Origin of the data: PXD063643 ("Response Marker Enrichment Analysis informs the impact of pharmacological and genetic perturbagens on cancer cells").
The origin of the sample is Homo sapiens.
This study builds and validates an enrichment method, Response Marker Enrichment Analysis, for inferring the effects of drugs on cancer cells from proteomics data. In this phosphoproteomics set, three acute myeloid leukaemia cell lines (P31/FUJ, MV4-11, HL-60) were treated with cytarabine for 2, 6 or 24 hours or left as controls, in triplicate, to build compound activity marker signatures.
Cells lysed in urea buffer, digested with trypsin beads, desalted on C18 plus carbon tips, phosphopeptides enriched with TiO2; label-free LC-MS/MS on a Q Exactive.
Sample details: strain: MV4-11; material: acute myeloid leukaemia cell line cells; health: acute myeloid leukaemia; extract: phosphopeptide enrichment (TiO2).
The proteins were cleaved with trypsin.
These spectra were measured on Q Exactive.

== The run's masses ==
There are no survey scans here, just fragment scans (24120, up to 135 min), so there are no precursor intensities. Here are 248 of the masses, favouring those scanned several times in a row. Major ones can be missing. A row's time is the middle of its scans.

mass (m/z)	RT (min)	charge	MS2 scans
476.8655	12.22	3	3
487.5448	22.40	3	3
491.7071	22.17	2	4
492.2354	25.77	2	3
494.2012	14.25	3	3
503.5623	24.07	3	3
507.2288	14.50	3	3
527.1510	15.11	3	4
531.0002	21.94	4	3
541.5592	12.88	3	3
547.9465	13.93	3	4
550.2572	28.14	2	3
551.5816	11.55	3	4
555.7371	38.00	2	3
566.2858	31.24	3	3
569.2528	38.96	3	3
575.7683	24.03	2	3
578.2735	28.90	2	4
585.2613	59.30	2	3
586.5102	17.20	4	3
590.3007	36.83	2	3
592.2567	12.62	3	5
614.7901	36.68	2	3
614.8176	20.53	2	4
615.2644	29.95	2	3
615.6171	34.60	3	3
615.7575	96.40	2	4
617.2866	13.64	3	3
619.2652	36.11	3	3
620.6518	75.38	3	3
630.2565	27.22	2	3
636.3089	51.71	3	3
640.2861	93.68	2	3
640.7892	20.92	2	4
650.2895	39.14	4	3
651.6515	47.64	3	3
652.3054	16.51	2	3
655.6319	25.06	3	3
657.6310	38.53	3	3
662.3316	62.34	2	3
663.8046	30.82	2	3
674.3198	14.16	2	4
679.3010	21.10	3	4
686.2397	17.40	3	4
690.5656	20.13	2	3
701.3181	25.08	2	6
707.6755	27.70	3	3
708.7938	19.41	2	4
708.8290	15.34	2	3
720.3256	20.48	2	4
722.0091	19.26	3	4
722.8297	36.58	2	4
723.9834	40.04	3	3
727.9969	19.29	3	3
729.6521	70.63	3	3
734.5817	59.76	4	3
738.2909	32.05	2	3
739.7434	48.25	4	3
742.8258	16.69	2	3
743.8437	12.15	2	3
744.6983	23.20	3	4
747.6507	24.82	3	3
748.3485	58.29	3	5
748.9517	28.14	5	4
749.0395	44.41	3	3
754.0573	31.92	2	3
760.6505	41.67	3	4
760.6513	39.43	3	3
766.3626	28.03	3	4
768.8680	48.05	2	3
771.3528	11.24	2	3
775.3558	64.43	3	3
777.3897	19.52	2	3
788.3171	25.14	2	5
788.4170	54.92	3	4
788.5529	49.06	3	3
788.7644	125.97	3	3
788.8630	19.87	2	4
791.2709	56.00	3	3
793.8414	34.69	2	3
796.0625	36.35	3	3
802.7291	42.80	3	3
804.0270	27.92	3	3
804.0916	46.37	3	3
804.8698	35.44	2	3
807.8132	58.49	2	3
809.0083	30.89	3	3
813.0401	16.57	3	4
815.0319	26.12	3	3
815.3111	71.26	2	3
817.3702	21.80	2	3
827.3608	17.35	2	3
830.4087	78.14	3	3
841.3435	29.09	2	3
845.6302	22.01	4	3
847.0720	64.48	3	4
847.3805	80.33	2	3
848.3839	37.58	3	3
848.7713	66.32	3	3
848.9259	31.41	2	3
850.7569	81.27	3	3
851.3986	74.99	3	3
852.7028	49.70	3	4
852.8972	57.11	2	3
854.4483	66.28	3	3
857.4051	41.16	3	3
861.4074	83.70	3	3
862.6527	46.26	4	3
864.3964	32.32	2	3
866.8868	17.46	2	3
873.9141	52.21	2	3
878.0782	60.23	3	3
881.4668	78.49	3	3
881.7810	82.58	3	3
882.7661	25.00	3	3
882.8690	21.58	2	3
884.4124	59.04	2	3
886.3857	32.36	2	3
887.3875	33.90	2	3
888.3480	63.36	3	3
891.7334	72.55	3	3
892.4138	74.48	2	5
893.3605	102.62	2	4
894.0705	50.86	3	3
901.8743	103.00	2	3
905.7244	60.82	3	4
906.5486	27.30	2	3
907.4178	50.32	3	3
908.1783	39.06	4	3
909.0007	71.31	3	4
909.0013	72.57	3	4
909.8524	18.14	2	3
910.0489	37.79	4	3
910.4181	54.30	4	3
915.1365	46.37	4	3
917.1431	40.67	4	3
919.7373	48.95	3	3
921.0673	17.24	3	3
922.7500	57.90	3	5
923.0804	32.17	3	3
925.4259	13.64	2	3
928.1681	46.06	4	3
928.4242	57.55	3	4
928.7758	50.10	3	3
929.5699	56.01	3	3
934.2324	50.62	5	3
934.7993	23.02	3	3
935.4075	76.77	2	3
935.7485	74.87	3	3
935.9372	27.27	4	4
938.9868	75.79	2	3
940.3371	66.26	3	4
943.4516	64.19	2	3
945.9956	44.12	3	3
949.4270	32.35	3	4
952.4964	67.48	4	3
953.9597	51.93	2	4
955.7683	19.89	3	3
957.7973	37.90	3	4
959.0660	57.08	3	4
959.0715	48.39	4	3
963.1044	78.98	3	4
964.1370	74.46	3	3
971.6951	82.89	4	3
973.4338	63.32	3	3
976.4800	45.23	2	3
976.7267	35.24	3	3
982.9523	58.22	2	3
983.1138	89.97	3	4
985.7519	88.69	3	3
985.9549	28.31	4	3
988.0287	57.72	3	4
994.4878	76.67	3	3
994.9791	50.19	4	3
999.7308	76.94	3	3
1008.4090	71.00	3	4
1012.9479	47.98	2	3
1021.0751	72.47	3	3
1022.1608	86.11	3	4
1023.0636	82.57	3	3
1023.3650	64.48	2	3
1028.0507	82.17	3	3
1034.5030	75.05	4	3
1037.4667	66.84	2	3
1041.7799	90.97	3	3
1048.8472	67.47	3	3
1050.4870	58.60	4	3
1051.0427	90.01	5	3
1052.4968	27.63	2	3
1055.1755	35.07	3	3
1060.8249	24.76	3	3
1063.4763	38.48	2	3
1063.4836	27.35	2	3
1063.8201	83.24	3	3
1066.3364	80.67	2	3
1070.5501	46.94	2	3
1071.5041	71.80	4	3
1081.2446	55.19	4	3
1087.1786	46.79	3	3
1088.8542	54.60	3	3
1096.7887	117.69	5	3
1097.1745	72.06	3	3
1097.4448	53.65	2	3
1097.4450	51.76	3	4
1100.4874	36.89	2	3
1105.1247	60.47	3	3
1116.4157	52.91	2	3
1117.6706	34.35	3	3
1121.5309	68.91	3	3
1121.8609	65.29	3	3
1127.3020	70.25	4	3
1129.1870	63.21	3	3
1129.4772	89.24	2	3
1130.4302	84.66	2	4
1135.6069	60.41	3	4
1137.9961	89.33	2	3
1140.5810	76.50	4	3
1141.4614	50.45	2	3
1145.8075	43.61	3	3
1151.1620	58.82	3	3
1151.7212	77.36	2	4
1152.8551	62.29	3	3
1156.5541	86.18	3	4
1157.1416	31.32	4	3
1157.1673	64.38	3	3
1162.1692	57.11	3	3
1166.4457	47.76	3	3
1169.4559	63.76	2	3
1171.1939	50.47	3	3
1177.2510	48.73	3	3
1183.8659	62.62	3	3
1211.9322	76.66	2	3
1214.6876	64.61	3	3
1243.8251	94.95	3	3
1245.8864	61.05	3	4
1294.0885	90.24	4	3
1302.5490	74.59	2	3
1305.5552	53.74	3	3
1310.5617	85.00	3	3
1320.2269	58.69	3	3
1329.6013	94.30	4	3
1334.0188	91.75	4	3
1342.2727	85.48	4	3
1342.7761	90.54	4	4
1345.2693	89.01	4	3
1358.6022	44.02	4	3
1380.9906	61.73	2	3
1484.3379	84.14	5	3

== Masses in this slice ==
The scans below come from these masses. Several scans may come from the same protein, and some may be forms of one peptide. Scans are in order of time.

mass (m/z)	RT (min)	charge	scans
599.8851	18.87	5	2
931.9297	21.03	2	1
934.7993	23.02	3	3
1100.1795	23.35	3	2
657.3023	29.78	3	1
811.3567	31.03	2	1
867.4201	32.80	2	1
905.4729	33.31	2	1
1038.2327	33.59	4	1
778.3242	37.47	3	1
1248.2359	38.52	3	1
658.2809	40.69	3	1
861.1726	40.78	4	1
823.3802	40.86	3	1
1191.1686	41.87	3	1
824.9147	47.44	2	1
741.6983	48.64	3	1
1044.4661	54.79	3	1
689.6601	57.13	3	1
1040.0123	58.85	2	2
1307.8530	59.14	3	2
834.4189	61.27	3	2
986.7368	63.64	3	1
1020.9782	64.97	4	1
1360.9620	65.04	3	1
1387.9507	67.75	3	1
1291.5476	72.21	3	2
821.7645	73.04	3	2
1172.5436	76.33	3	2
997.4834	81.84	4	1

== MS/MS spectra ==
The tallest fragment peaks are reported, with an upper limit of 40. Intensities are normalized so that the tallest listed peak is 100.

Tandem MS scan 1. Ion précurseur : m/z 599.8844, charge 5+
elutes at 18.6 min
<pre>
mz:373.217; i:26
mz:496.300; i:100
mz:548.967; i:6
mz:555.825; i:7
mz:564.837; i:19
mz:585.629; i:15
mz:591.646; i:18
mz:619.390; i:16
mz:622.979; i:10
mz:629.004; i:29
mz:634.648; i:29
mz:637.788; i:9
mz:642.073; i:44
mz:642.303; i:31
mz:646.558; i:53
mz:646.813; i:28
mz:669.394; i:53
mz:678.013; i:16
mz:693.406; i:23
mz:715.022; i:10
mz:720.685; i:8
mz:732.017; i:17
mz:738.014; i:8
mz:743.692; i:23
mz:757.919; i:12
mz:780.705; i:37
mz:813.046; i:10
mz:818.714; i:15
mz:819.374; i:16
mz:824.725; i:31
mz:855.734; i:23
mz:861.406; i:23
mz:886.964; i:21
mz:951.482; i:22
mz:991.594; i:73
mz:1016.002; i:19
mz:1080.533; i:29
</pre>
Putative peptide: ALIQDQS[Phospho]EEEEEEEKHPPKPAKPEK (confidence 90%)
Assigned peaks: {"496.300": "y9++", "555.825": "y10-H2O++", "564.837": "y10++", "591.646": "y15+++", "619.390": "PPKPAK internal", "634.648": "y16+++", "669.394": "y6", "693.406": "y12++", "720.685": "y18+++", "757.919": "y13++", "886.964": "y15++", "951.482": "y16++", "991.594": "y9", "1016.002": "y17++", "1080.533": "y18++"}

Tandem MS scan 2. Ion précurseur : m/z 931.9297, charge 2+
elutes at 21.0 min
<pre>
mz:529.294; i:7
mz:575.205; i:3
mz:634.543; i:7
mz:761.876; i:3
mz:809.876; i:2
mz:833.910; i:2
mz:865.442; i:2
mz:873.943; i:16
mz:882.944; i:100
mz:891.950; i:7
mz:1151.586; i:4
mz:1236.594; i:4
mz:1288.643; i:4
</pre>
Putative peptide: RGS[Phospho]GHPAYAEVEPVGEK (confidence 60%)
Assigned peaks: {"529.294": "y5", "575.205": "b5", "809.876": "b16-H3PO4++", "882.944": "parent-H3PO4++", "1236.594": "b12-H3PO4", "1288.643": "y12"}

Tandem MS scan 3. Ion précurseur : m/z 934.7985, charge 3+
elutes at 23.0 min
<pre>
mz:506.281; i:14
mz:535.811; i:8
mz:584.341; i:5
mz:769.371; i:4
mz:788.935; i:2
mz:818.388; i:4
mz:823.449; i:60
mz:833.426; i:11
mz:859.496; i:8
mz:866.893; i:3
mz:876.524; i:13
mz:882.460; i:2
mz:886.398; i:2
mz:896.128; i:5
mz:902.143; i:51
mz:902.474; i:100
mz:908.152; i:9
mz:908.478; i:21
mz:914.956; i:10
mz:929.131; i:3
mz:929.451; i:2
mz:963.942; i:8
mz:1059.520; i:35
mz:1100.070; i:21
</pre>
Putative peptide: RRPGAQPLPPPPPSQS[Phospho]PEPTEPHPR (confidence 90%)
Assigned peaks: {"506.281": "y4", "535.811": "b10++", "584.341": "b11++", "769.371": "y14-H3PO4++", "788.935": "b15++", "823.449": "b16-H3PO4++", "833.426": "y7", "859.496": "b8-NH3", "866.893": "y15++", "876.524": "b8", "902.143": "parent-H3PO4+++", "902.474": "parent-H3PO4+++ 13C", "914.956": "y17-H3PO4++", "929.131": "parent-NH3+++", "963.942": "y17++", "1059.520": "y9", "1100.070": "b21-H3PO4++"}

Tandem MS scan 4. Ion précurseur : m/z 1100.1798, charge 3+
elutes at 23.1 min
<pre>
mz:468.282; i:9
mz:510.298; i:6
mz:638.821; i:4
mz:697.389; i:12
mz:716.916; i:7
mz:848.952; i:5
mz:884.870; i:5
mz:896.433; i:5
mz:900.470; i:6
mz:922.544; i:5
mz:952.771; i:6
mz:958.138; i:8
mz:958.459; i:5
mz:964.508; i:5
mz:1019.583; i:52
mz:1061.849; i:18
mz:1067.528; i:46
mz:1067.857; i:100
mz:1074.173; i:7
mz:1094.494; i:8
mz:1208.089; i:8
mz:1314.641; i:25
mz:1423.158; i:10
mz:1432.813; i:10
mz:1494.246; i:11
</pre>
Putative peptide: SLENETLNKEEDC[Carbamidomethyl]HS[Phospho]PTSKPPKPDQPLK (confidence 45%); alternatively SLENET[Phospho]LNKEEDC[Carbamidomethyl]HSPTSKPPKPDQPLK (confidence 5%)
Assigned peaks (best match): {"468.282": "y4-NH3", "510.298": "y9++", "697.389": "y6", "716.916": "y13++", "884.870": "b15-H3PO4++", "922.544": "y8", "1019.583": "y9", "1067.528": "parent-H3PO4+++", "1067.857": "parent-H3PO4+++ 13C", "1094.494": "parent-NH3+++", "1314.641": "y23-H3PO4++", "1432.813": "y13"}

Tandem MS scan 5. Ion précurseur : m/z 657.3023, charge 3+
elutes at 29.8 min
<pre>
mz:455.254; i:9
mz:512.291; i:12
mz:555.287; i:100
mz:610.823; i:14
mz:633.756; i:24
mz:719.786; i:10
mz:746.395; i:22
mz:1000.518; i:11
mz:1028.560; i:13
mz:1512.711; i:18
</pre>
Putative peptide: RTLS[Phospho]DPPS[Phospho]PLPHGPPNK (confidence 65%); alternatively RT[Phospho]LSDPPS[Phospho]PLPHGPPNK (confidence 25%)
Assigned peaks (best match): {"455.254": "y4", "512.291": "y5", "555.287": "b5-H3PO4", "746.395": "y7"}

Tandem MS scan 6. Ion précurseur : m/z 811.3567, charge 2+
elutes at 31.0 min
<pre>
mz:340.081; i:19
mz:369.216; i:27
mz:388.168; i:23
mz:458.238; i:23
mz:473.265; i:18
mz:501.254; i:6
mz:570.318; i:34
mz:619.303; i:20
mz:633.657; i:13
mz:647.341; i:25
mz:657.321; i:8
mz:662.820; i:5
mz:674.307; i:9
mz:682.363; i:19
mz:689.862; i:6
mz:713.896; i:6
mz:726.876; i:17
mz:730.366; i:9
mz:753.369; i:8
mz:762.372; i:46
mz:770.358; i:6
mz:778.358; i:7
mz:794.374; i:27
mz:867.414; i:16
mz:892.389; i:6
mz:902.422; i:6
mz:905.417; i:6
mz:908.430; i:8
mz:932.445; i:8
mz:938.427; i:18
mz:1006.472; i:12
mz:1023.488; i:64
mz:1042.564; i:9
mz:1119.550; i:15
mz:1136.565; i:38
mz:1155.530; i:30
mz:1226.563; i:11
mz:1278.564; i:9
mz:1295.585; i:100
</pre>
Putative peptide: AGAGMITQHSSNAS[Phospho]PI (confidence 99%)
Assigned peaks: {"369.216": "y4-H3PO4", "388.168": "b5", "501.254": "b6", "657.321": "y7-H3PO4", "662.820": "y13-H3PO4++", "674.307": "y12-H2O++", "730.366": "b8", "762.372": "parent-H3PO4++", "794.374": "y8-H3PO4", "867.414": "b9", "1023.488": "b11-H2O", "1136.565": "y11-H3PO4", "1155.530": "b12", "1226.563": "b13", "1295.585": "b14-H3PO4"}

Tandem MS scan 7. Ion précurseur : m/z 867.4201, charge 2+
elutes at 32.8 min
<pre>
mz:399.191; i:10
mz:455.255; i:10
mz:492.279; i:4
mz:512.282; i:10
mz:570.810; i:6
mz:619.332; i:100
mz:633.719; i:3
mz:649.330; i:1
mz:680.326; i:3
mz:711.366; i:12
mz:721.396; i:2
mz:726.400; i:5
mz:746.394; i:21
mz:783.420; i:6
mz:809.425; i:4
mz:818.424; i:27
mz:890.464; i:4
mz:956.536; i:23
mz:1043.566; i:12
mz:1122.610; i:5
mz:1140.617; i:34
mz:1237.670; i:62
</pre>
Putative peptide: TLS[Phospho]DPPSPLPHGPPNK (confidence 90%); alternatively T[Phospho]LSDPPSPLPHGPPNK (confidence 10%)
Assigned peaks (best match): {"399.191": "b4-H3PO4", "455.255": "y4", "492.279": "PPSPL internal", "512.282": "y5", "570.810": "y11++", "619.332": "y12++", "680.326": "b7-H3PO4", "711.366": "y14-H3PO4++", "746.394": "y7", "818.424": "parent-H3PO4++", "890.464": "b9-H3PO4", "956.536": "y9", "1043.566": "y10", "1122.610": "y11-H2O", "1140.617": "y11", "1237.670": "y12"}

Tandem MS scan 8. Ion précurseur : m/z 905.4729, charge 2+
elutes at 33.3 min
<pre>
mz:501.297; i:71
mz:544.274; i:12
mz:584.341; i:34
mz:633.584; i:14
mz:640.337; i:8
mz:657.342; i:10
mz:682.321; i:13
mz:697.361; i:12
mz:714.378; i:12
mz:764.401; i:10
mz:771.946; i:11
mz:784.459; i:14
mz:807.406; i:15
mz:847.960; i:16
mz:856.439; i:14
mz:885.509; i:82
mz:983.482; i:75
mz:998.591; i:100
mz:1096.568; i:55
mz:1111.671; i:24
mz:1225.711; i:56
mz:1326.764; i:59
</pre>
Putative peptide: GISQTNLITTVT[Phospho]PEKK (confidence 98%)
Assigned peaks: {"584.341": "y5-H3PO4", "682.321": "y5", "714.378": "b7", "784.459": "y7-H3PO4", "885.509": "y8-H3PO4", "983.482": "y8", "998.591": "y9-H3PO4", "1096.568": "y9", "1111.671": "y10-H3PO4", "1225.711": "y11-H3PO4", "1326.764": "y12-H3PO4"}

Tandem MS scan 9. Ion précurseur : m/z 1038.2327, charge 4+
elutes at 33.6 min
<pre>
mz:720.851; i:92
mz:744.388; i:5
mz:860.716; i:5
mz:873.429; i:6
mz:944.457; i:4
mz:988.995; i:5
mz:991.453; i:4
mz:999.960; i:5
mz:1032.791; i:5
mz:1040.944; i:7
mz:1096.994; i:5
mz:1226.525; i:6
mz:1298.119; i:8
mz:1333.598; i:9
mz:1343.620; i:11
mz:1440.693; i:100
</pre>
Putative peptide: QYEGPLHHYRPQQES[Phospho]PSPQQQLPPSSQAEGMGQVPR as its M+1 isotope (confidence 20%); alternatively QYEGPLHHYRPQQESPS[Phospho]PQQQLPPSSQAEGMGQVPR as its M+1 isotope (confidence 20%); alternatively QY[Phospho]EGPLHHYRPQQESPSPQQQLPPSSQAEGMGQVPR as its M+1 isotope (confidence 5%); alternatively QYEGPLHHY[Phospho]RPQQESPSPQQQLPPSSQAEGMGQVPR as its M+1 isotope (confidence 5%)
Assigned peaks (best match): {"720.851": "y14++", "744.388": "y7", "873.429": "y8", "944.457": "y9", "1343.620": "y13", "1440.693": "y14"}

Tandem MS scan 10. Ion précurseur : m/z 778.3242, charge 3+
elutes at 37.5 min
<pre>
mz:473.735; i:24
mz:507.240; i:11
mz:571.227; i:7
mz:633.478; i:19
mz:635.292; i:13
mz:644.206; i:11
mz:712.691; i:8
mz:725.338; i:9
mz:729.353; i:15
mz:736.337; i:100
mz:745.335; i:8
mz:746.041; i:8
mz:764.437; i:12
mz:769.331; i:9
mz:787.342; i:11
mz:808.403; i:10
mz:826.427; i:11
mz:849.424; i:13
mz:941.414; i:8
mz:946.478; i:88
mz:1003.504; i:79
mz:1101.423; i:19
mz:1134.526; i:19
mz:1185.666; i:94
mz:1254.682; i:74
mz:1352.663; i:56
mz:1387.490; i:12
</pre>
Putative peptide: [Acetyl]-AS[Phospho]PEHPGSPGC[Carbamidomethyl]MGPITQC[Carbamidomethyl]TAR (confidence 90%); alternatively [Acetyl]-ASPEHPGS[Phospho]PGC[Carbamidomethyl]MGPITQC[Carbamidomethyl]TAR (confidence 10%)
Assigned peaks (best match): {"473.735": "y8++", "507.240": "y4", "635.292": "y5", "644.206": "b5", "736.337": "y6", "787.342": "b8-H3PO4", "849.424": "y7", "941.414": "b10-H3PO4", "946.478": "y8", "1003.504": "y9", "1101.423": "b11-H3PO4", "1134.526": "y10", "1387.490": "b13"}

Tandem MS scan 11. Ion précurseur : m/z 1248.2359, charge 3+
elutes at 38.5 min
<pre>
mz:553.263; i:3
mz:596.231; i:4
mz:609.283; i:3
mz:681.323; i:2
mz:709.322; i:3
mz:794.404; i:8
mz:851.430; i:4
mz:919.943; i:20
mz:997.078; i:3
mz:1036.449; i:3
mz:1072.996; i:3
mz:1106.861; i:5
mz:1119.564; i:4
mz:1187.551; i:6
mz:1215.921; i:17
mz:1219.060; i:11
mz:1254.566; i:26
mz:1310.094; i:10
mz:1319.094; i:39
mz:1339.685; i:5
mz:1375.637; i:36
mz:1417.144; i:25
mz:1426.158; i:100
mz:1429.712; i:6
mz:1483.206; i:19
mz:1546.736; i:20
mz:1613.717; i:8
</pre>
Putative peptide: LSS[Phospho]GPEQITLEASSTEGHPGAPSPQHTDQTEAFQK (confidence 45%); alternatively LS[Phospho]SGPEQITLEASSTEGHPGAPSPQHTDQTEAFQK (confidence 45%)
Assigned peaks (best match): {"553.263": "b6-H3PO4", "681.323": "b7-H3PO4", "794.404": "b8-H3PO4", "851.430": "y7", "919.943": "y17++", "1072.996": "y20-NH3++", "1187.551": "y10-NH3", "1219.060": "y23++", "1254.566": "y24++", "1310.094": "y25-H2O++", "1319.094": "y25++", "1375.637": "y26++", "1417.144": "y27-H2O++", "1426.158": "y27++", "1546.736": "y29++"}

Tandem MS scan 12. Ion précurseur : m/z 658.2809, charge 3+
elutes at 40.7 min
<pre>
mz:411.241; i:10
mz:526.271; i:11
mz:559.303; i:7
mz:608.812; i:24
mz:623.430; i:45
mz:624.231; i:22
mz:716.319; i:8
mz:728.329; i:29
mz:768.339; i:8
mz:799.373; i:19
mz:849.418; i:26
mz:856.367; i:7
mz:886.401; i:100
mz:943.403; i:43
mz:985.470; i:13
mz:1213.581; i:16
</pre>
Putative peptide: SSSMS[Phospho]SIDLVSASDDVHR (confidence 50%); alternatively SSSMSS[Phospho]IDLVSASDDVHR (confidence 30%); alternatively SSS[Phospho]MSSIDLVSASDDVHR (confidence 10%); alternatively SS[Phospho]SMSSIDLVSASDDVHR (confidence 5%)
Assigned peaks (best match): {"411.241": "y3", "526.271": "y4", "728.329": "y6", "799.373": "y7", "856.367": "y15++", "886.401": "y8", "943.403": "y17++", "985.470": "y9", "1213.581": "y11"}

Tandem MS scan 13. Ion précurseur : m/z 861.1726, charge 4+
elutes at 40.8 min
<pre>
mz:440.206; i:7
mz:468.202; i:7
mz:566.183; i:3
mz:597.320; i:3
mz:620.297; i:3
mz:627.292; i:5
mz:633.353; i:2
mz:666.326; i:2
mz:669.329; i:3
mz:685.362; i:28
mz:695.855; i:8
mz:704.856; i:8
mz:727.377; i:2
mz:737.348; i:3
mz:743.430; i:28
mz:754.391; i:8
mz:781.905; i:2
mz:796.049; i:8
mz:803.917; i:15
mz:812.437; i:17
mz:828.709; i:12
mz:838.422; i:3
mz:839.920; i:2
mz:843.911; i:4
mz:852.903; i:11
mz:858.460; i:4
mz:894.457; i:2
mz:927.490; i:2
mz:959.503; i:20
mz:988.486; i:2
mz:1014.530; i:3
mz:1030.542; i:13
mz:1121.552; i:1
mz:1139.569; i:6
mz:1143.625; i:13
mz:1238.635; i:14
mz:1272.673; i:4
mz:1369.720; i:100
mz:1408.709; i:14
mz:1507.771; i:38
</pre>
Putative peptide: SDS[Phospho]PVPTAPTSGGPKPSTASAVPELATDPELEKK (confidence 65%); alternatively S[Phospho]DSPVPTAPTSGGPKPSTASAVPELATDPELEKK (confidence 15%)
Assigned peaks (best match): {"566.183": "b5", "597.320": "PELEK internal", "685.362": "y12++", "737.348": "b8-H3PO4", "743.430": "y6", "858.460": "y7", "959.503": "y8", "1030.542": "y9", "1143.625": "y10", "1272.673": "y11", "1369.720": "y12"}

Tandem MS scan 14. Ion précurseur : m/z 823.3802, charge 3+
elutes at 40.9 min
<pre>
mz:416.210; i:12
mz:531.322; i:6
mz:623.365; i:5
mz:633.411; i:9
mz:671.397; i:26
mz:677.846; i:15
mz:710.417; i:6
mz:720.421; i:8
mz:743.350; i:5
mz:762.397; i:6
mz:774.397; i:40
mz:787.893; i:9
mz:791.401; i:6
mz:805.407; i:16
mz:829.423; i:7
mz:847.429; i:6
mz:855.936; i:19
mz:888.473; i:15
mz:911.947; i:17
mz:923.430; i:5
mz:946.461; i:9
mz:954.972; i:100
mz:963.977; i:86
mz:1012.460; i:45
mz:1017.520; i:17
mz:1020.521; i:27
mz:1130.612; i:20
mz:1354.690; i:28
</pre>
Putative peptide: GSDALSETS[Phospho]SVSHIEDLEKVER (confidence 60%); alternatively GSDALSETSS[Phospho]VSHIEDLEKVER (confidence 30%)
Assigned peaks (best match): {"531.322": "y4", "677.846": "y11++", "805.407": "y14-H3PO4++", "855.936": "y15-H3PO4++", "888.473": "y7", "963.977": "y17-H3PO4++", "1017.520": "y8", "1020.521": "y18-H3PO4++", "1130.612": "y9", "1354.690": "y11"}

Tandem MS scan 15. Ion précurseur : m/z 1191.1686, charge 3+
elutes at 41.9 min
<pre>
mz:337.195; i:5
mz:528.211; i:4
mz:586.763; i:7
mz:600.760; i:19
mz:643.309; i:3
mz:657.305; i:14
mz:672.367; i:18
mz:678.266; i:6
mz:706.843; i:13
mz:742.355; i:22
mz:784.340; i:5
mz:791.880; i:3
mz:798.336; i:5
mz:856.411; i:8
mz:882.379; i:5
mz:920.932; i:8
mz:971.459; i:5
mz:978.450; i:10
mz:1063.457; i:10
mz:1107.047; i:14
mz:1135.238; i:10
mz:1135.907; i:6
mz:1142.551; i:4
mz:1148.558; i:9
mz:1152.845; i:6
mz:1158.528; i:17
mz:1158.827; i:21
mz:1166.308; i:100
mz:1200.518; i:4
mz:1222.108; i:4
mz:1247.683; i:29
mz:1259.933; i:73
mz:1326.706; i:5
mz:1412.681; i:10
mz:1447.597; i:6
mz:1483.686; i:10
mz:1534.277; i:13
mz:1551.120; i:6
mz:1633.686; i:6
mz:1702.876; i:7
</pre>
Putative peptide: no peptide assigned

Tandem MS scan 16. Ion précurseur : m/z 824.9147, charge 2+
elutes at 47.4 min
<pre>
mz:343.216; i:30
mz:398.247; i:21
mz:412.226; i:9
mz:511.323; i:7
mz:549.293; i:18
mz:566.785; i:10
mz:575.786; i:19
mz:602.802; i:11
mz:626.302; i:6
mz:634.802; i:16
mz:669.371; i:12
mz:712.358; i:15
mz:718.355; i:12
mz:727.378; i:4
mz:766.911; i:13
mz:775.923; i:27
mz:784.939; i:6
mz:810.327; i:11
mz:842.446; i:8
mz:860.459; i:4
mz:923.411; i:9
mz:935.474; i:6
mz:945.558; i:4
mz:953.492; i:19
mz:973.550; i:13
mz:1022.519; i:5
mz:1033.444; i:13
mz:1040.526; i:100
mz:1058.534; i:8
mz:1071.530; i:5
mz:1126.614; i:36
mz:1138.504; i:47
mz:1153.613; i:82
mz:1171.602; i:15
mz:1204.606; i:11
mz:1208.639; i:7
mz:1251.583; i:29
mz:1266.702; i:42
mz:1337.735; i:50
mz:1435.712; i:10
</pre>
Putative peptide: NVALLSQLYHS[Phospho]PAR (confidence 99%)
Assigned peaks: {"343.216": "y3", "398.247": "b4", "412.226": "y4-H3PO4", "511.323": "b5", "549.293": "y5-H3PO4", "626.302": "y10++", "669.371": "y12-H3PO4++", "712.358": "y6-H3PO4", "718.355": "y12++", "775.923": "parent-H3PO4++", "810.327": "y6", "923.411": "y7", "953.492": "y8-H3PO4", "1033.444": "y8-H2O", "1040.526": "y9-H3PO4", "1138.504": "y9", "1153.613": "y10-H3PO4", "1208.639": "b11-H3PO4", "1251.583": "y10", "1266.702": "y11-H3PO4", "1337.735": "y12-H3PO4", "1435.712": "y12"}

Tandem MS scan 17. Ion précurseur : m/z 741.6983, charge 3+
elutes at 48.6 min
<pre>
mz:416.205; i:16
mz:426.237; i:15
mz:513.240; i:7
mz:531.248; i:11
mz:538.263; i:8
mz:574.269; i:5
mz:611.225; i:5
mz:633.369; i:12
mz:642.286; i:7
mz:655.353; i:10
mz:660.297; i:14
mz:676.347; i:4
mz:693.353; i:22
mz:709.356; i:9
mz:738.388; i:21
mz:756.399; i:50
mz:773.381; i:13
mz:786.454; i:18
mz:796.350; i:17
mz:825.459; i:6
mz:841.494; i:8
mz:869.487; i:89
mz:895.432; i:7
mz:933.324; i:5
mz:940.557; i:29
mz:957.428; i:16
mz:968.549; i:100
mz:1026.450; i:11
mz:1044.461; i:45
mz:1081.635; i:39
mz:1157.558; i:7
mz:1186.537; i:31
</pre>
Putative peptide: RQQLETLVLSS[Phospho]DLEDGSPR (confidence 85%)
Assigned peaks: {"426.237": "b7-H2O++", "513.240": "y5-H2O", "531.248": "y5", "642.286": "y6-H2O", "655.353": "b5", "660.297": "y6", "738.388": "b6-H2O", "756.399": "b6", "773.381": "y7", "841.494": "a7", "869.487": "b7", "895.432": "b15-H2O++", "940.557": "a8", "957.428": "y9-H3PO4", "968.549": "b8", "1044.461": "y10-H3PO4", "1081.635": "b9", "1157.558": "y11-H3PO4"}

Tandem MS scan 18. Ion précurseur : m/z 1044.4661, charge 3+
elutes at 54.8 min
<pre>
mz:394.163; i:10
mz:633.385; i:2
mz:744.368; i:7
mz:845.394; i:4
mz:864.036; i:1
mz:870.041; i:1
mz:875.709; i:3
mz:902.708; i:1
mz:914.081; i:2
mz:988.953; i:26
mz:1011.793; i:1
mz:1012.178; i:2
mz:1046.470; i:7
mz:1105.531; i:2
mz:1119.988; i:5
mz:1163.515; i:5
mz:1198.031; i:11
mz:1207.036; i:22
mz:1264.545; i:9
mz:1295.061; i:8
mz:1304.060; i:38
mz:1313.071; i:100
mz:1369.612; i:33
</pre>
Putative peptide: S[Phospho]LILPDSSFDGTESDRPEGAEYINPGER (confidence 90%)
Assigned peaks: {"744.368": "y13++", "845.394": "y15++", "988.953": "y18++", "1046.470": "y19++", "1105.531": "y10", "1119.988": "y20++", "1163.515": "y21++", "1198.031": "y22-H2O++", "1207.036": "y22++", "1264.545": "y23++", "1304.060": "y24-H2O++", "1313.071": "y24++", "1369.612": "y25++"}

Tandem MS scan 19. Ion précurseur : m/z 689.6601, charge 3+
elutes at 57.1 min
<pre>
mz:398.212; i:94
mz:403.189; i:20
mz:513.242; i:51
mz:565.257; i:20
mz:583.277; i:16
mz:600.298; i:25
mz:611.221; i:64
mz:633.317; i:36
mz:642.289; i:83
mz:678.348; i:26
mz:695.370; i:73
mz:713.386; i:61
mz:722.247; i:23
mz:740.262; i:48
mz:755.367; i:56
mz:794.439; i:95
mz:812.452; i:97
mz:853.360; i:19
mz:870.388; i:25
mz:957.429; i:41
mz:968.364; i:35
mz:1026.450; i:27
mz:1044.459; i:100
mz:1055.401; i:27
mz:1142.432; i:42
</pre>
Against scan 17, the neutral mass is about 156.11 Da lighter. Moved by the same mass: that scan's b6 to 600.298 (b5 here), b7 to 713.386 (b6 here), b8 to 812.452 (b7 here).
Putative peptide: QQLETLVLSSDLEDGS[Phospho]PR (confidence 99%)
Assigned peaks: {"398.212": "y4-H3PO4", "513.242": "y5-H3PO4", "583.277": "b5-NH3", "600.298": "b5", "611.221": "y5", "642.289": "y6-H3PO4", "695.370": "b6-H2O", "713.386": "b6", "722.247": "y6-H2O", "740.262": "y6", "755.367": "y7-H3PO4", "794.439": "b7-H2O", "812.452": "b7", "853.360": "y7", "870.388": "y8-H3PO4", "957.429": "y9-H3PO4", "968.364": "y8", "1044.459": "y10-H3PO4", "1055.401": "y9", "1142.432": "y10"}

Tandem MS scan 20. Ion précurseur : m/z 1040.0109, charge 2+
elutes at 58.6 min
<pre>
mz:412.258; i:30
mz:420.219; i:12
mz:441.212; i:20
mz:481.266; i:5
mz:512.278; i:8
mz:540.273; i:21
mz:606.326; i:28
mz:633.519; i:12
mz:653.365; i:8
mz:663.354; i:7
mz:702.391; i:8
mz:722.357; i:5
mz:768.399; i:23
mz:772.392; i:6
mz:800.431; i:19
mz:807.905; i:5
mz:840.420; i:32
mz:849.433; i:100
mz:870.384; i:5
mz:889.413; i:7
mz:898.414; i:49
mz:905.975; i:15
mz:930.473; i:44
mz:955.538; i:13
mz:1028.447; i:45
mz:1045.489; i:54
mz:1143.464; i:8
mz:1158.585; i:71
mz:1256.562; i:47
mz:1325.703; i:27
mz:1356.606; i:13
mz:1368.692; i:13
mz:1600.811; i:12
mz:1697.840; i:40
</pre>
Putative peptide: GLLPGGTQVLDGTSGFS[Phospho]PAPK (confidence 75%); alternatively GLLPGGTQVLDGTS[Phospho]GFSPAPK (confidence 10%)
Assigned peaks (best match): {"412.258": "y4", "441.212": "PGGTQ internal", "772.392": "y8-H3PO4", "849.433": "y18-H3PO4++", "870.384": "y8", "889.413": "y18-H2O++", "898.414": "y18++", "905.975": "y19-H3PO4++", "930.473": "y10-H3PO4", "1028.447": "y10", "1045.489": "y11-H3PO4", "1143.464": "y11", "1158.585": "y12-H3PO4", "1256.562": "y12", "1600.811": "y17-H3PO4", "1697.840": "y18-H3PO4"}

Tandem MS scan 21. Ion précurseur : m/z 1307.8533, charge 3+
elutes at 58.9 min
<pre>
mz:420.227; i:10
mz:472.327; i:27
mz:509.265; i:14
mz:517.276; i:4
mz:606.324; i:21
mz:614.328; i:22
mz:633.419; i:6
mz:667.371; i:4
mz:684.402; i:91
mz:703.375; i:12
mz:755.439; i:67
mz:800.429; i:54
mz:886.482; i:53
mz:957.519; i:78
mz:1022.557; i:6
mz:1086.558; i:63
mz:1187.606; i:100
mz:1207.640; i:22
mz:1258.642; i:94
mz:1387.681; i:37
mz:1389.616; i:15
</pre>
Putative peptide: IDEPST[Phospho]PYHSMMGDDEDAC[Carbamidomethyl]SDTEATEAMAPDILAR (confidence 35%); alternatively IDEPSTPYHSMMGDDEDAC[Carbamidomethyl]S[Phospho]DTEATEAMAPDILAR (confidence 20%); alternatively IDEPS[Phospho]TPYHSMMGDDEDAC[Carbamidomethyl]SDTEATEAMAPDILAR (confidence 20%); alternatively IDEPSTPYHS[Phospho]MMGDDEDAC[Carbamidomethyl]SDTEATEAMAPDILAR (confidence 15%)
Assigned peaks (best match): {"472.327": "y4", "667.371": "y6-NH3", "684.402": "y6", "755.439": "y7", "886.482": "y8", "957.519": "y9", "1086.558": "y10", "1187.606": "y11", "1258.642": "y12", "1387.681": "y13"}

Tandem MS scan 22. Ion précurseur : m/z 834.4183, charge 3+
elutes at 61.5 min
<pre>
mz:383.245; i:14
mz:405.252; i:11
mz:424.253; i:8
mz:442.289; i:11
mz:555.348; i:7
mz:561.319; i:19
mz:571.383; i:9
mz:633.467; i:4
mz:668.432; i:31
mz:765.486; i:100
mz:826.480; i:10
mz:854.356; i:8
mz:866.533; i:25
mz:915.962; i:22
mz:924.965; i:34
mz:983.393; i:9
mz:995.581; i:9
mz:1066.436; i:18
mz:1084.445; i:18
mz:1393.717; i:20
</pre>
Putative peptide: ASLVALPEQTAS[Phospho]EEETPPPLLTK (confidence 75%); alternatively ASLVALPEQT[Phospho]ASEEETPPPLLTK (confidence 10%)
Assigned peaks (best match): {"383.245": "y7++", "405.252": "PPPL internal", "424.253": "b5-H2O", "555.348": "b6", "571.383": "y5", "668.432": "y6", "765.486": "y7", "866.533": "y8", "924.965": "y17-H3PO4++", "995.581": "y9", "1393.717": "y13-H3PO4"}

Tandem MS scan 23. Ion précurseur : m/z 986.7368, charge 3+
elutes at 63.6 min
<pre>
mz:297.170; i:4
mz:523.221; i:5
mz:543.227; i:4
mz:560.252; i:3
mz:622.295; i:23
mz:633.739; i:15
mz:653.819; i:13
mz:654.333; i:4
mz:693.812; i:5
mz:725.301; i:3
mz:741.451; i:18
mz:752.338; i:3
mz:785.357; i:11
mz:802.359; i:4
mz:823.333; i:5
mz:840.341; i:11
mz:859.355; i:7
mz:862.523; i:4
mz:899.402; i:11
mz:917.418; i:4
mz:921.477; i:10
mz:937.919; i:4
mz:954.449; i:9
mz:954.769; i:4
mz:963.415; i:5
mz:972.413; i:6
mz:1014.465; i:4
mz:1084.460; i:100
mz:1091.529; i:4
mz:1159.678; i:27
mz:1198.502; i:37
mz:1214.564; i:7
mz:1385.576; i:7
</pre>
Putative peptide: TS[Phospho]QQNVYNPSEGSTWNPFDDDNFSK as its M+1 isotope (confidence 45%); alternatively TSQQNVYNPSEGS[Phospho]TWNPFDDDNFSK as its M+1 isotope (confidence 15%); alternatively T[Phospho]SQQNVYNPSEGSTWNPFDDDNFSK as its M+1 isotope (confidence 15%); alternatively TSQQNVYNPS[Phospho]EGSTWNPFDDDNFSK as its M+1 isotope (confidence 10%)
Assigned peaks (best match): {"725.301": "y6", "840.341": "y7", "917.418": "b8-H3PO4", "1014.465": "b9-H3PO4", "1084.460": "y9", "1198.502": "y10"}

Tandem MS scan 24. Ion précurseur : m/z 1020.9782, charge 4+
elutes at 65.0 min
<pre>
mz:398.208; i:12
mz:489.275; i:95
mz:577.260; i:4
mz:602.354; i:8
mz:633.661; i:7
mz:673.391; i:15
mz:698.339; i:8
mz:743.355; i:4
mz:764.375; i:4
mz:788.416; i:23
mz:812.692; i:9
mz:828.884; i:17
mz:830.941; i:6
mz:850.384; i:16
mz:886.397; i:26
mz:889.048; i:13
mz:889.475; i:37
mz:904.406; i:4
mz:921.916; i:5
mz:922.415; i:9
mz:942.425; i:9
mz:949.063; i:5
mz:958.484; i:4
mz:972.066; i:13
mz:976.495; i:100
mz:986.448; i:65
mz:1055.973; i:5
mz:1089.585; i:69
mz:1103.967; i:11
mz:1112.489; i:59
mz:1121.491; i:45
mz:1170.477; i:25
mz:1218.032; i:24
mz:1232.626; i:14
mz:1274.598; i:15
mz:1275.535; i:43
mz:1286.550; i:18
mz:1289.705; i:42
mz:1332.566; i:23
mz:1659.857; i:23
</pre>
Putative peptide: FHINWEDNTEKLEDAES[Phospho]SNPNLQSLLSTDALPSASK (confidence 60%); alternatively FHINWEDNTEKLEDAESS[Phospho]NPNLQSLLSTDALPSASK (confidence 35%)
Assigned peaks (best match): {"489.275": "y5", "602.354": "y6", "673.391": "y7", "698.339": "b5", "764.375": "b12++", "788.416": "y8", "828.884": "b13++", "886.397": "b14++", "889.475": "y9", "921.916": "b15++", "922.415": "b15++ 13C", "942.425": "b7", "958.484": "y10-H2O", "976.495": "y10", "986.448": "b16++", "1089.585": "y11", "1121.491": "b19-H3PO4++", "1170.477": "b19++", "1286.550": "b10", "1289.705": "y13", "1332.566": "b22++"}

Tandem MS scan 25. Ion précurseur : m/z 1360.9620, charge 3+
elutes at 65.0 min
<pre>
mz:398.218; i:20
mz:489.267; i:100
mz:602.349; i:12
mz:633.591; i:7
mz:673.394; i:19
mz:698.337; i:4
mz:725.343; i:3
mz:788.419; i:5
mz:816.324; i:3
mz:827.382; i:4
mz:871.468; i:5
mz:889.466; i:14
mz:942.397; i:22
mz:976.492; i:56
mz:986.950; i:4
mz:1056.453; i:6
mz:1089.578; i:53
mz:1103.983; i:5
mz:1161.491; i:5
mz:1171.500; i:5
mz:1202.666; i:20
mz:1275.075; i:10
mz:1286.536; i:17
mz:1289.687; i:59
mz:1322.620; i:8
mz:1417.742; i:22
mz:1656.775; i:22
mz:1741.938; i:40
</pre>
Putative peptide: FHINWEDNTEKLEDAES[Phospho]SNPNLQSLLSTDALPSASK (confidence 65%); alternatively FHINWEDNTEKLEDAESS[Phospho]NPNLQSLLSTDALPSASK (confidence 25%)
Assigned peaks (best match): {"398.218": "b3", "489.267": "y5", "602.349": "y6", "673.394": "y7", "698.337": "b5", "788.419": "y8", "827.382": "b6", "871.468": "y17++", "889.466": "y9", "942.397": "b7", "976.492": "y10", "1056.453": "b8", "1089.578": "y11", "1161.491": "b19-H2O++", "1202.666": "y12", "1286.536": "b10", "1289.687": "y13", "1417.742": "y14", "1656.775": "b13", "1741.938": "y17"}

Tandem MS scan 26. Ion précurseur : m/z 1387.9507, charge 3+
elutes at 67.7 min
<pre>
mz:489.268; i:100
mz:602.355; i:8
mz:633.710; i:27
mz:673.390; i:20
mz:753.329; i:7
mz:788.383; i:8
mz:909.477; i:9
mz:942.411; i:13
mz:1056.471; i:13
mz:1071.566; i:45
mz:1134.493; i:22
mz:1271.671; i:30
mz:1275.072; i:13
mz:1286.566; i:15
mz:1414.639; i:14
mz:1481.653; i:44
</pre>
Putative peptide: FHINWEDNTEKLEDAESS[Phospho]NPNLQSLLS[Phospho]TDALPSASK as its M+1 isotope (confidence 30%); alternatively FHINWEDNTEKLEDAES[Phospho]SNPNLQSLLS[Phospho]TDALPSASK as its M+1 isotope (confidence 25%); alternatively FHINWEDNTEKLEDAESS[Phospho]NPNLQSLLST[Phospho]DALPSASK as its M+1 isotope (confidence 5%); alternatively FHINWEDNTEKLEDAES[Phospho]SNPNLQSLLST[Phospho]DALPSASK as its M+1 isotope (confidence 5%)
Assigned peaks (best match): {"489.268": "y5", "602.355": "y6", "673.390": "y7", "942.411": "b7", "1056.471": "b8", "1071.566": "y11-H3PO4", "1271.671": "y13-H3PO4", "1286.566": "b10", "1414.639": "b11"}

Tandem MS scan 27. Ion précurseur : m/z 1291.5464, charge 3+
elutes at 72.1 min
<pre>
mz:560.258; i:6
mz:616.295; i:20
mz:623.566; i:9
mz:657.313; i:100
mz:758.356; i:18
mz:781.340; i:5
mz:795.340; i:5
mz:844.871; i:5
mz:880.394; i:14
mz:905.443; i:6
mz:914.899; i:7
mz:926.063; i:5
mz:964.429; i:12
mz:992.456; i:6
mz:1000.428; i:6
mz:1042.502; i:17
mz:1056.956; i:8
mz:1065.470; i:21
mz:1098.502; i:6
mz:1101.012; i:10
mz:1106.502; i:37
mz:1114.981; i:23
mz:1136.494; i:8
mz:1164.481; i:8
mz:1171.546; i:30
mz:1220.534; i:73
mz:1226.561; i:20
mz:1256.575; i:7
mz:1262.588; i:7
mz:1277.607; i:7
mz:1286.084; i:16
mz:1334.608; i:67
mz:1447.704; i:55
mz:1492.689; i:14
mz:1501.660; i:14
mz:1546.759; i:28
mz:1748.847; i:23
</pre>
Putative peptide: MS[Phospho]FSSNLNHYGMTHVASVS[Phospho]DVLLDNSFTPPC[Carbamidomethyl]QR as its M+1 isotope (confidence 15%); alternatively MSFS[Phospho]SNLNHYGMTHVASVS[Phospho]DVLLDNSFTPPC[Carbamidomethyl]QR as its M+1 isotope (confidence 15%); alternatively MSFSS[Phospho]NLNHYGMTHVASVS[Phospho]DVLLDNSFTPPC[Carbamidomethyl]QR as its M+1 isotope (confidence 15%); alternatively MS[Phospho]FSSNLNHYGMTHVAS[Phospho]VSDVLLDNSFTPPC[Carbamidomethyl]QR as its M+1 isotope (confidence 10%)
Assigned peaks (best match): {"560.258": "y4", "657.313": "y5", "758.356": "y6", "795.340": "b14-H3PO4++", "844.871": "b15-H3PO4++", "880.394": "b16-H3PO4++", "914.899": "y15++", "964.429": "y16++", "992.456": "y8", "1000.428": "b9-H3PO4", "1106.502": "y9", "1220.534": "b22-H3PO4++", "1334.608": "y11", "1447.704": "y12", "1546.759": "y13"}

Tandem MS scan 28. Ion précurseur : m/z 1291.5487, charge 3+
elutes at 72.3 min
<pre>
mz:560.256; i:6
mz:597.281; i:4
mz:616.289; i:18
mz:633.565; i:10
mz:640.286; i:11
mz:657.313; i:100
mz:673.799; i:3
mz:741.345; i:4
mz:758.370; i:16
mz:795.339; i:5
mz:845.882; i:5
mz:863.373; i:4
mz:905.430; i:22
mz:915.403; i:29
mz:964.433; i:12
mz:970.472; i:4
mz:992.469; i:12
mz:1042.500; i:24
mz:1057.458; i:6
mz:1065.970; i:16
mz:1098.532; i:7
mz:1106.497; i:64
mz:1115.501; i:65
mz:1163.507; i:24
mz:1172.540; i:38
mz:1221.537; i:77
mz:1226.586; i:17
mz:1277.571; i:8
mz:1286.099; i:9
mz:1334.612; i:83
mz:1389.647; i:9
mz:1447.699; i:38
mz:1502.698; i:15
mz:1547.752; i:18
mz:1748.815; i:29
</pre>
Putative peptide: MS[Phospho]FSSNLNHYGMTHVAS[Phospho]VSDVLLDNSFTPPC[Carbamidomethyl]QR as its M+1 isotope (confidence 15%); alternatively MSFS[Phospho]SNLNHYGMTHVAS[Phospho]VSDVLLDNSFTPPC[Carbamidomethyl]QR as its M+1 isotope (confidence 15%); alternatively MSFSS[Phospho]NLNHYGMTHVAS[Phospho]VSDVLLDNSFTPPC[Carbamidomethyl]QR as its M+1 isotope (confidence 15%); alternatively MS[Phospho]FSSNLNHYGMTHVASVS[Phospho]DVLLDNSFTPPC[Carbamidomethyl]QR as its M+1 isotope (confidence 5%)
Assigned peaks (best match): {"560.256": "y4", "640.286": "y5-NH3", "657.313": "y5", "741.345": "y6-NH3", "758.370": "y6", "795.339": "b14-H3PO4++", "863.373": "b8-H3PO4", "905.430": "y7", "992.469": "y8", "1106.497": "y9", "1163.507": "b10-H3PO4", "1221.537": "y10", "1277.571": "y22++", "1334.612": "y11", "1447.699": "y12", "1748.815": "y15"}

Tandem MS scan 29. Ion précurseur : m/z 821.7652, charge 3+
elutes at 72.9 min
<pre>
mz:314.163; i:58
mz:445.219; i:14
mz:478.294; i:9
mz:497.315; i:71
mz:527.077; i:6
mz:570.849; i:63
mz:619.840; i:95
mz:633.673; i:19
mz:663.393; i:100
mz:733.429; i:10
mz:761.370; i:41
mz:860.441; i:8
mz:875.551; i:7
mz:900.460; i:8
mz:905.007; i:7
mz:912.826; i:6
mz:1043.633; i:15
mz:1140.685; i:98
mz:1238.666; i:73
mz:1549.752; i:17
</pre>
Putative peptide: DVVMLDNLPDLPPALVPS[Phospho]PPKR (confidence 90%)
Assigned peaks: {"445.219": "b4", "497.315": "y4", "570.849": "y11-H3PO4++", "619.840": "y11++", "663.393": "y6-H3PO4", "733.429": "y14-H3PO4++", "761.370": "y6", "860.441": "y7", "875.551": "y8-H3PO4", "900.460": "b8", "1043.633": "y10-H3PO4", "1140.685": "y11-H3PO4", "1238.666": "y11"}

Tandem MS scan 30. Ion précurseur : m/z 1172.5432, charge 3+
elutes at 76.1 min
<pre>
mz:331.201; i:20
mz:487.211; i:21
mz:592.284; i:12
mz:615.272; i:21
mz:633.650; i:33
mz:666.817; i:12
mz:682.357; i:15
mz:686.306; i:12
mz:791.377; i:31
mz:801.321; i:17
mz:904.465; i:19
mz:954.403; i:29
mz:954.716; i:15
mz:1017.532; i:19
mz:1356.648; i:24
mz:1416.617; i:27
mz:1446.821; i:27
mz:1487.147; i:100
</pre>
Putative peptide: AASEQQADTSGGDS[Phospho]PKDESKPPFSYAQLIVQAI (confidence 25%); alternatively AASEQQADTSGGDSPKDESKPPFSY[Phospho]AQLIVQAI (confidence 10%); alternatively AASEQQADTSGGDSPKDES[Phospho]KPPFSYAQLIVQAI (confidence 5%); alternatively AASEQQADTSGGDSPKDESKPPFS[Phospho]YAQLIVQAI (confidence 5%)
Assigned peaks (best match): {"331.201": "y3", "487.211": "b5", "615.272": "b6", "686.306": "b7", "1017.532": "y18++", "1446.821": "y13", "1487.147": "b28++"}

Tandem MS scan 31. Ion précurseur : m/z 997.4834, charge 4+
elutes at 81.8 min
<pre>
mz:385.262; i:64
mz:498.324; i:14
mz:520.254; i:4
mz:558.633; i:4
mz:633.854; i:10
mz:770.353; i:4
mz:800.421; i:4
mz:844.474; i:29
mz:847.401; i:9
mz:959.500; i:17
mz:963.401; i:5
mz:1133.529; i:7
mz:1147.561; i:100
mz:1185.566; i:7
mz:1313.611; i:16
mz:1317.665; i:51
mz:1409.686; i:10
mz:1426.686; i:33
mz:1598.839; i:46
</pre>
Putative peptide: GLVGGQEEASQEAGLPAGAGPS[Phospho]PTFPALGIGMDSC[Carbamidomethyl]VIPLR (confidence 55%); alternatively GLVGGQEEASQEAGLPAGAGPSPT[Phospho]FPALGIGMDSC[Carbamidomethyl]VIPLR (confidence 5%)
Assigned peaks (best match): {"385.262": "y3", "844.474": "y7", "959.500": "y8", "1147.561": "y10", "1313.611": "b14", "1317.665": "y12", "1426.686": "b15", "1598.839": "y15"}

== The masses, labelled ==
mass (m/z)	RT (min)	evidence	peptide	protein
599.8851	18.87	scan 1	ALIQDQS[Phospho]EEEEEEEKHPPKPAKPEK	ABCF1
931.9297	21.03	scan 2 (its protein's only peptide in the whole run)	RGS[Phospho]GHPAYAEVEPVGEK (uncertain)	PLXDC2, if the peptide is right (rests on one peptide)
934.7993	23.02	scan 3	RRPGAQPLPPPPPSQS[Phospho]PEPTEPHPR	MBD1
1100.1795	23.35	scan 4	SLENETLNKEEDC[Carbamidomethyl]HS[Phospho]PTSKPPKPDQPLK (only a guess)	EIF4B, if the peptide is right
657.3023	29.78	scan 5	RTLS[Phospho]DPPS[Phospho]PLPHGPPNK (site uncertain)	ASAP1
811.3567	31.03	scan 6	AGAGMITQHSSNAS[Phospho]PI	SLTM
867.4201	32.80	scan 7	TLS[Phospho]DPPSPLPHGPPNK (site uncertain)	ASAP1
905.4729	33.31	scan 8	GISQTNLITTVT[Phospho]PEKK	EPB41L3 (or a close relative)
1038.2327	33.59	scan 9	QYEGPLHHYRPQQES[Phospho]PSPQQQLPPSSQAEGMGQVPR as its M+1 isotope (only a guess)	NCOR1, if the peptide is right
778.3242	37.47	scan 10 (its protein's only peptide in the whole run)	[Acetyl]-AS[Phospho]PEHPGSPGC[Carbamidomethyl]MGPITQC[Carbamidomethyl]TAR (site uncertain)	SNX20 (rests on one peptide)
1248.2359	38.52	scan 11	LSS[Phospho]GPEQITLEASSTEGHPGAPSPQHTDQTEAFQK (site uncertain)	PDXDC1
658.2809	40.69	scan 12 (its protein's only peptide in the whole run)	SSSMS[Phospho]SIDLVSASDDVHR (site uncertain)	CERT1 (rests on one peptide)
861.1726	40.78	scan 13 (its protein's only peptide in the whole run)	SDS[Phospho]PVPTAPTSGGPKPSTASAVPELATDPELEKK (uncertain)	METTL3, if the peptide is right (rests on one peptide)
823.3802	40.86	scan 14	GSDALSETS[Phospho]SVSHIEDLEKVER (site uncertain)	PDXDC1
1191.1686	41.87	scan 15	unknown	-
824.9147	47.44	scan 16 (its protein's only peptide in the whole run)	NVALLSQLYHS[Phospho]PAR	ELAVL1 (rests on one peptide)
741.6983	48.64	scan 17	RQQLETLVLSS[Phospho]DLEDGSPR	CARD9
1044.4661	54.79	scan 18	S[Phospho]LILPDSSFDGTESDRPEGAEYINPGER	LYST
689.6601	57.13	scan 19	QQLETLVLSSDLEDGS[Phospho]PR	CARD9
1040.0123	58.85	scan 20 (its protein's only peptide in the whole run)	GLLPGGTQVLDGTSGFS[Phospho]PAPK (site uncertain)	CCNL2 (rests on one peptide)
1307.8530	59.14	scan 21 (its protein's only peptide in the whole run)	IDEPST[Phospho]PYHSMMGDDEDAC[Carbamidomethyl]SDTEATEAMAPDILAR (site uncertain)	PPP1R2 (rests on one peptide)
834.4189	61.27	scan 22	ASLVALPEQTAS[Phospho]EEETPPPLLTK (site uncertain)	ACIN1
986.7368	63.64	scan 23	TS[Phospho]QQNVYNPSEGSTWNPFDDDNFSK as its M+1 isotope (site uncertain)	AAK1
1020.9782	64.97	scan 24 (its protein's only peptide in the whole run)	FHINWEDNTEKLEDAES[Phospho]SNPNLQSLLSTDALPSASK (site uncertain)	ASF1A (rests on one peptide)
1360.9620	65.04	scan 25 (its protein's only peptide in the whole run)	FHINWEDNTEKLEDAES[Phospho]SNPNLQSLLSTDALPSASK (site uncertain)	ASF1A (rests on one peptide)
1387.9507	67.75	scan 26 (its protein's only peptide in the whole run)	FHINWEDNTEKLEDAESS[Phospho]NPNLQSLLS[Phospho]TDALPSASK as its M+1 isotope (only a guess)	ASF1A, if the peptide is right (rests on one peptide)
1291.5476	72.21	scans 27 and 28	MS[Phospho]FSSNLNHYGMTHVAS[Phospho]VSDVLLDNSFTPPC[Carbamidomethyl]QR as its M+1 isotope (only a guess)	ACACA, if the peptide is right
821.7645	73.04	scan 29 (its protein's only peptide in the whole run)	DVVMLDNLPDLPPALVPS[Phospho]PPKR	RPAP1 (rests on one peptide)
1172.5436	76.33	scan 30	AASEQQADTSGGDS[Phospho]PKDESKPPFSYAQLIVQAI (only a guess)	FOXK1, if the peptide is right
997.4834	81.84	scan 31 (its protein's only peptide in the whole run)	GLVGGQEEASQEAGLPAGAGPS[Phospho]PTFPALGIGMDSC[Carbamidomethyl]VIPLR (uncertain)	SEPHS2, if the peptide is right (rests on one peptide)

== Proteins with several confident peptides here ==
- Scans 5 and 7: 2 peptides of Arf-GAP with SH3 domain, ANK repeat and PH domain-containing protein 1 (ASAP1, Q9ULH1). These scans cover residues 836-852 of its 1129 residues.
- Scans 11 and 14: 2 peptides of Pyridoxal-dependent decarboxylase domain-containing protein 1 (PDXDC1, Q6P996). These scans cover residues 713-769 of its 788 residues.
- Scans 17 and 19: 2 peptides of Caspase recruitment domain-containing protein 9 (CARD9, Q9H257). These scans cover residues 415-433 of its 536 residues.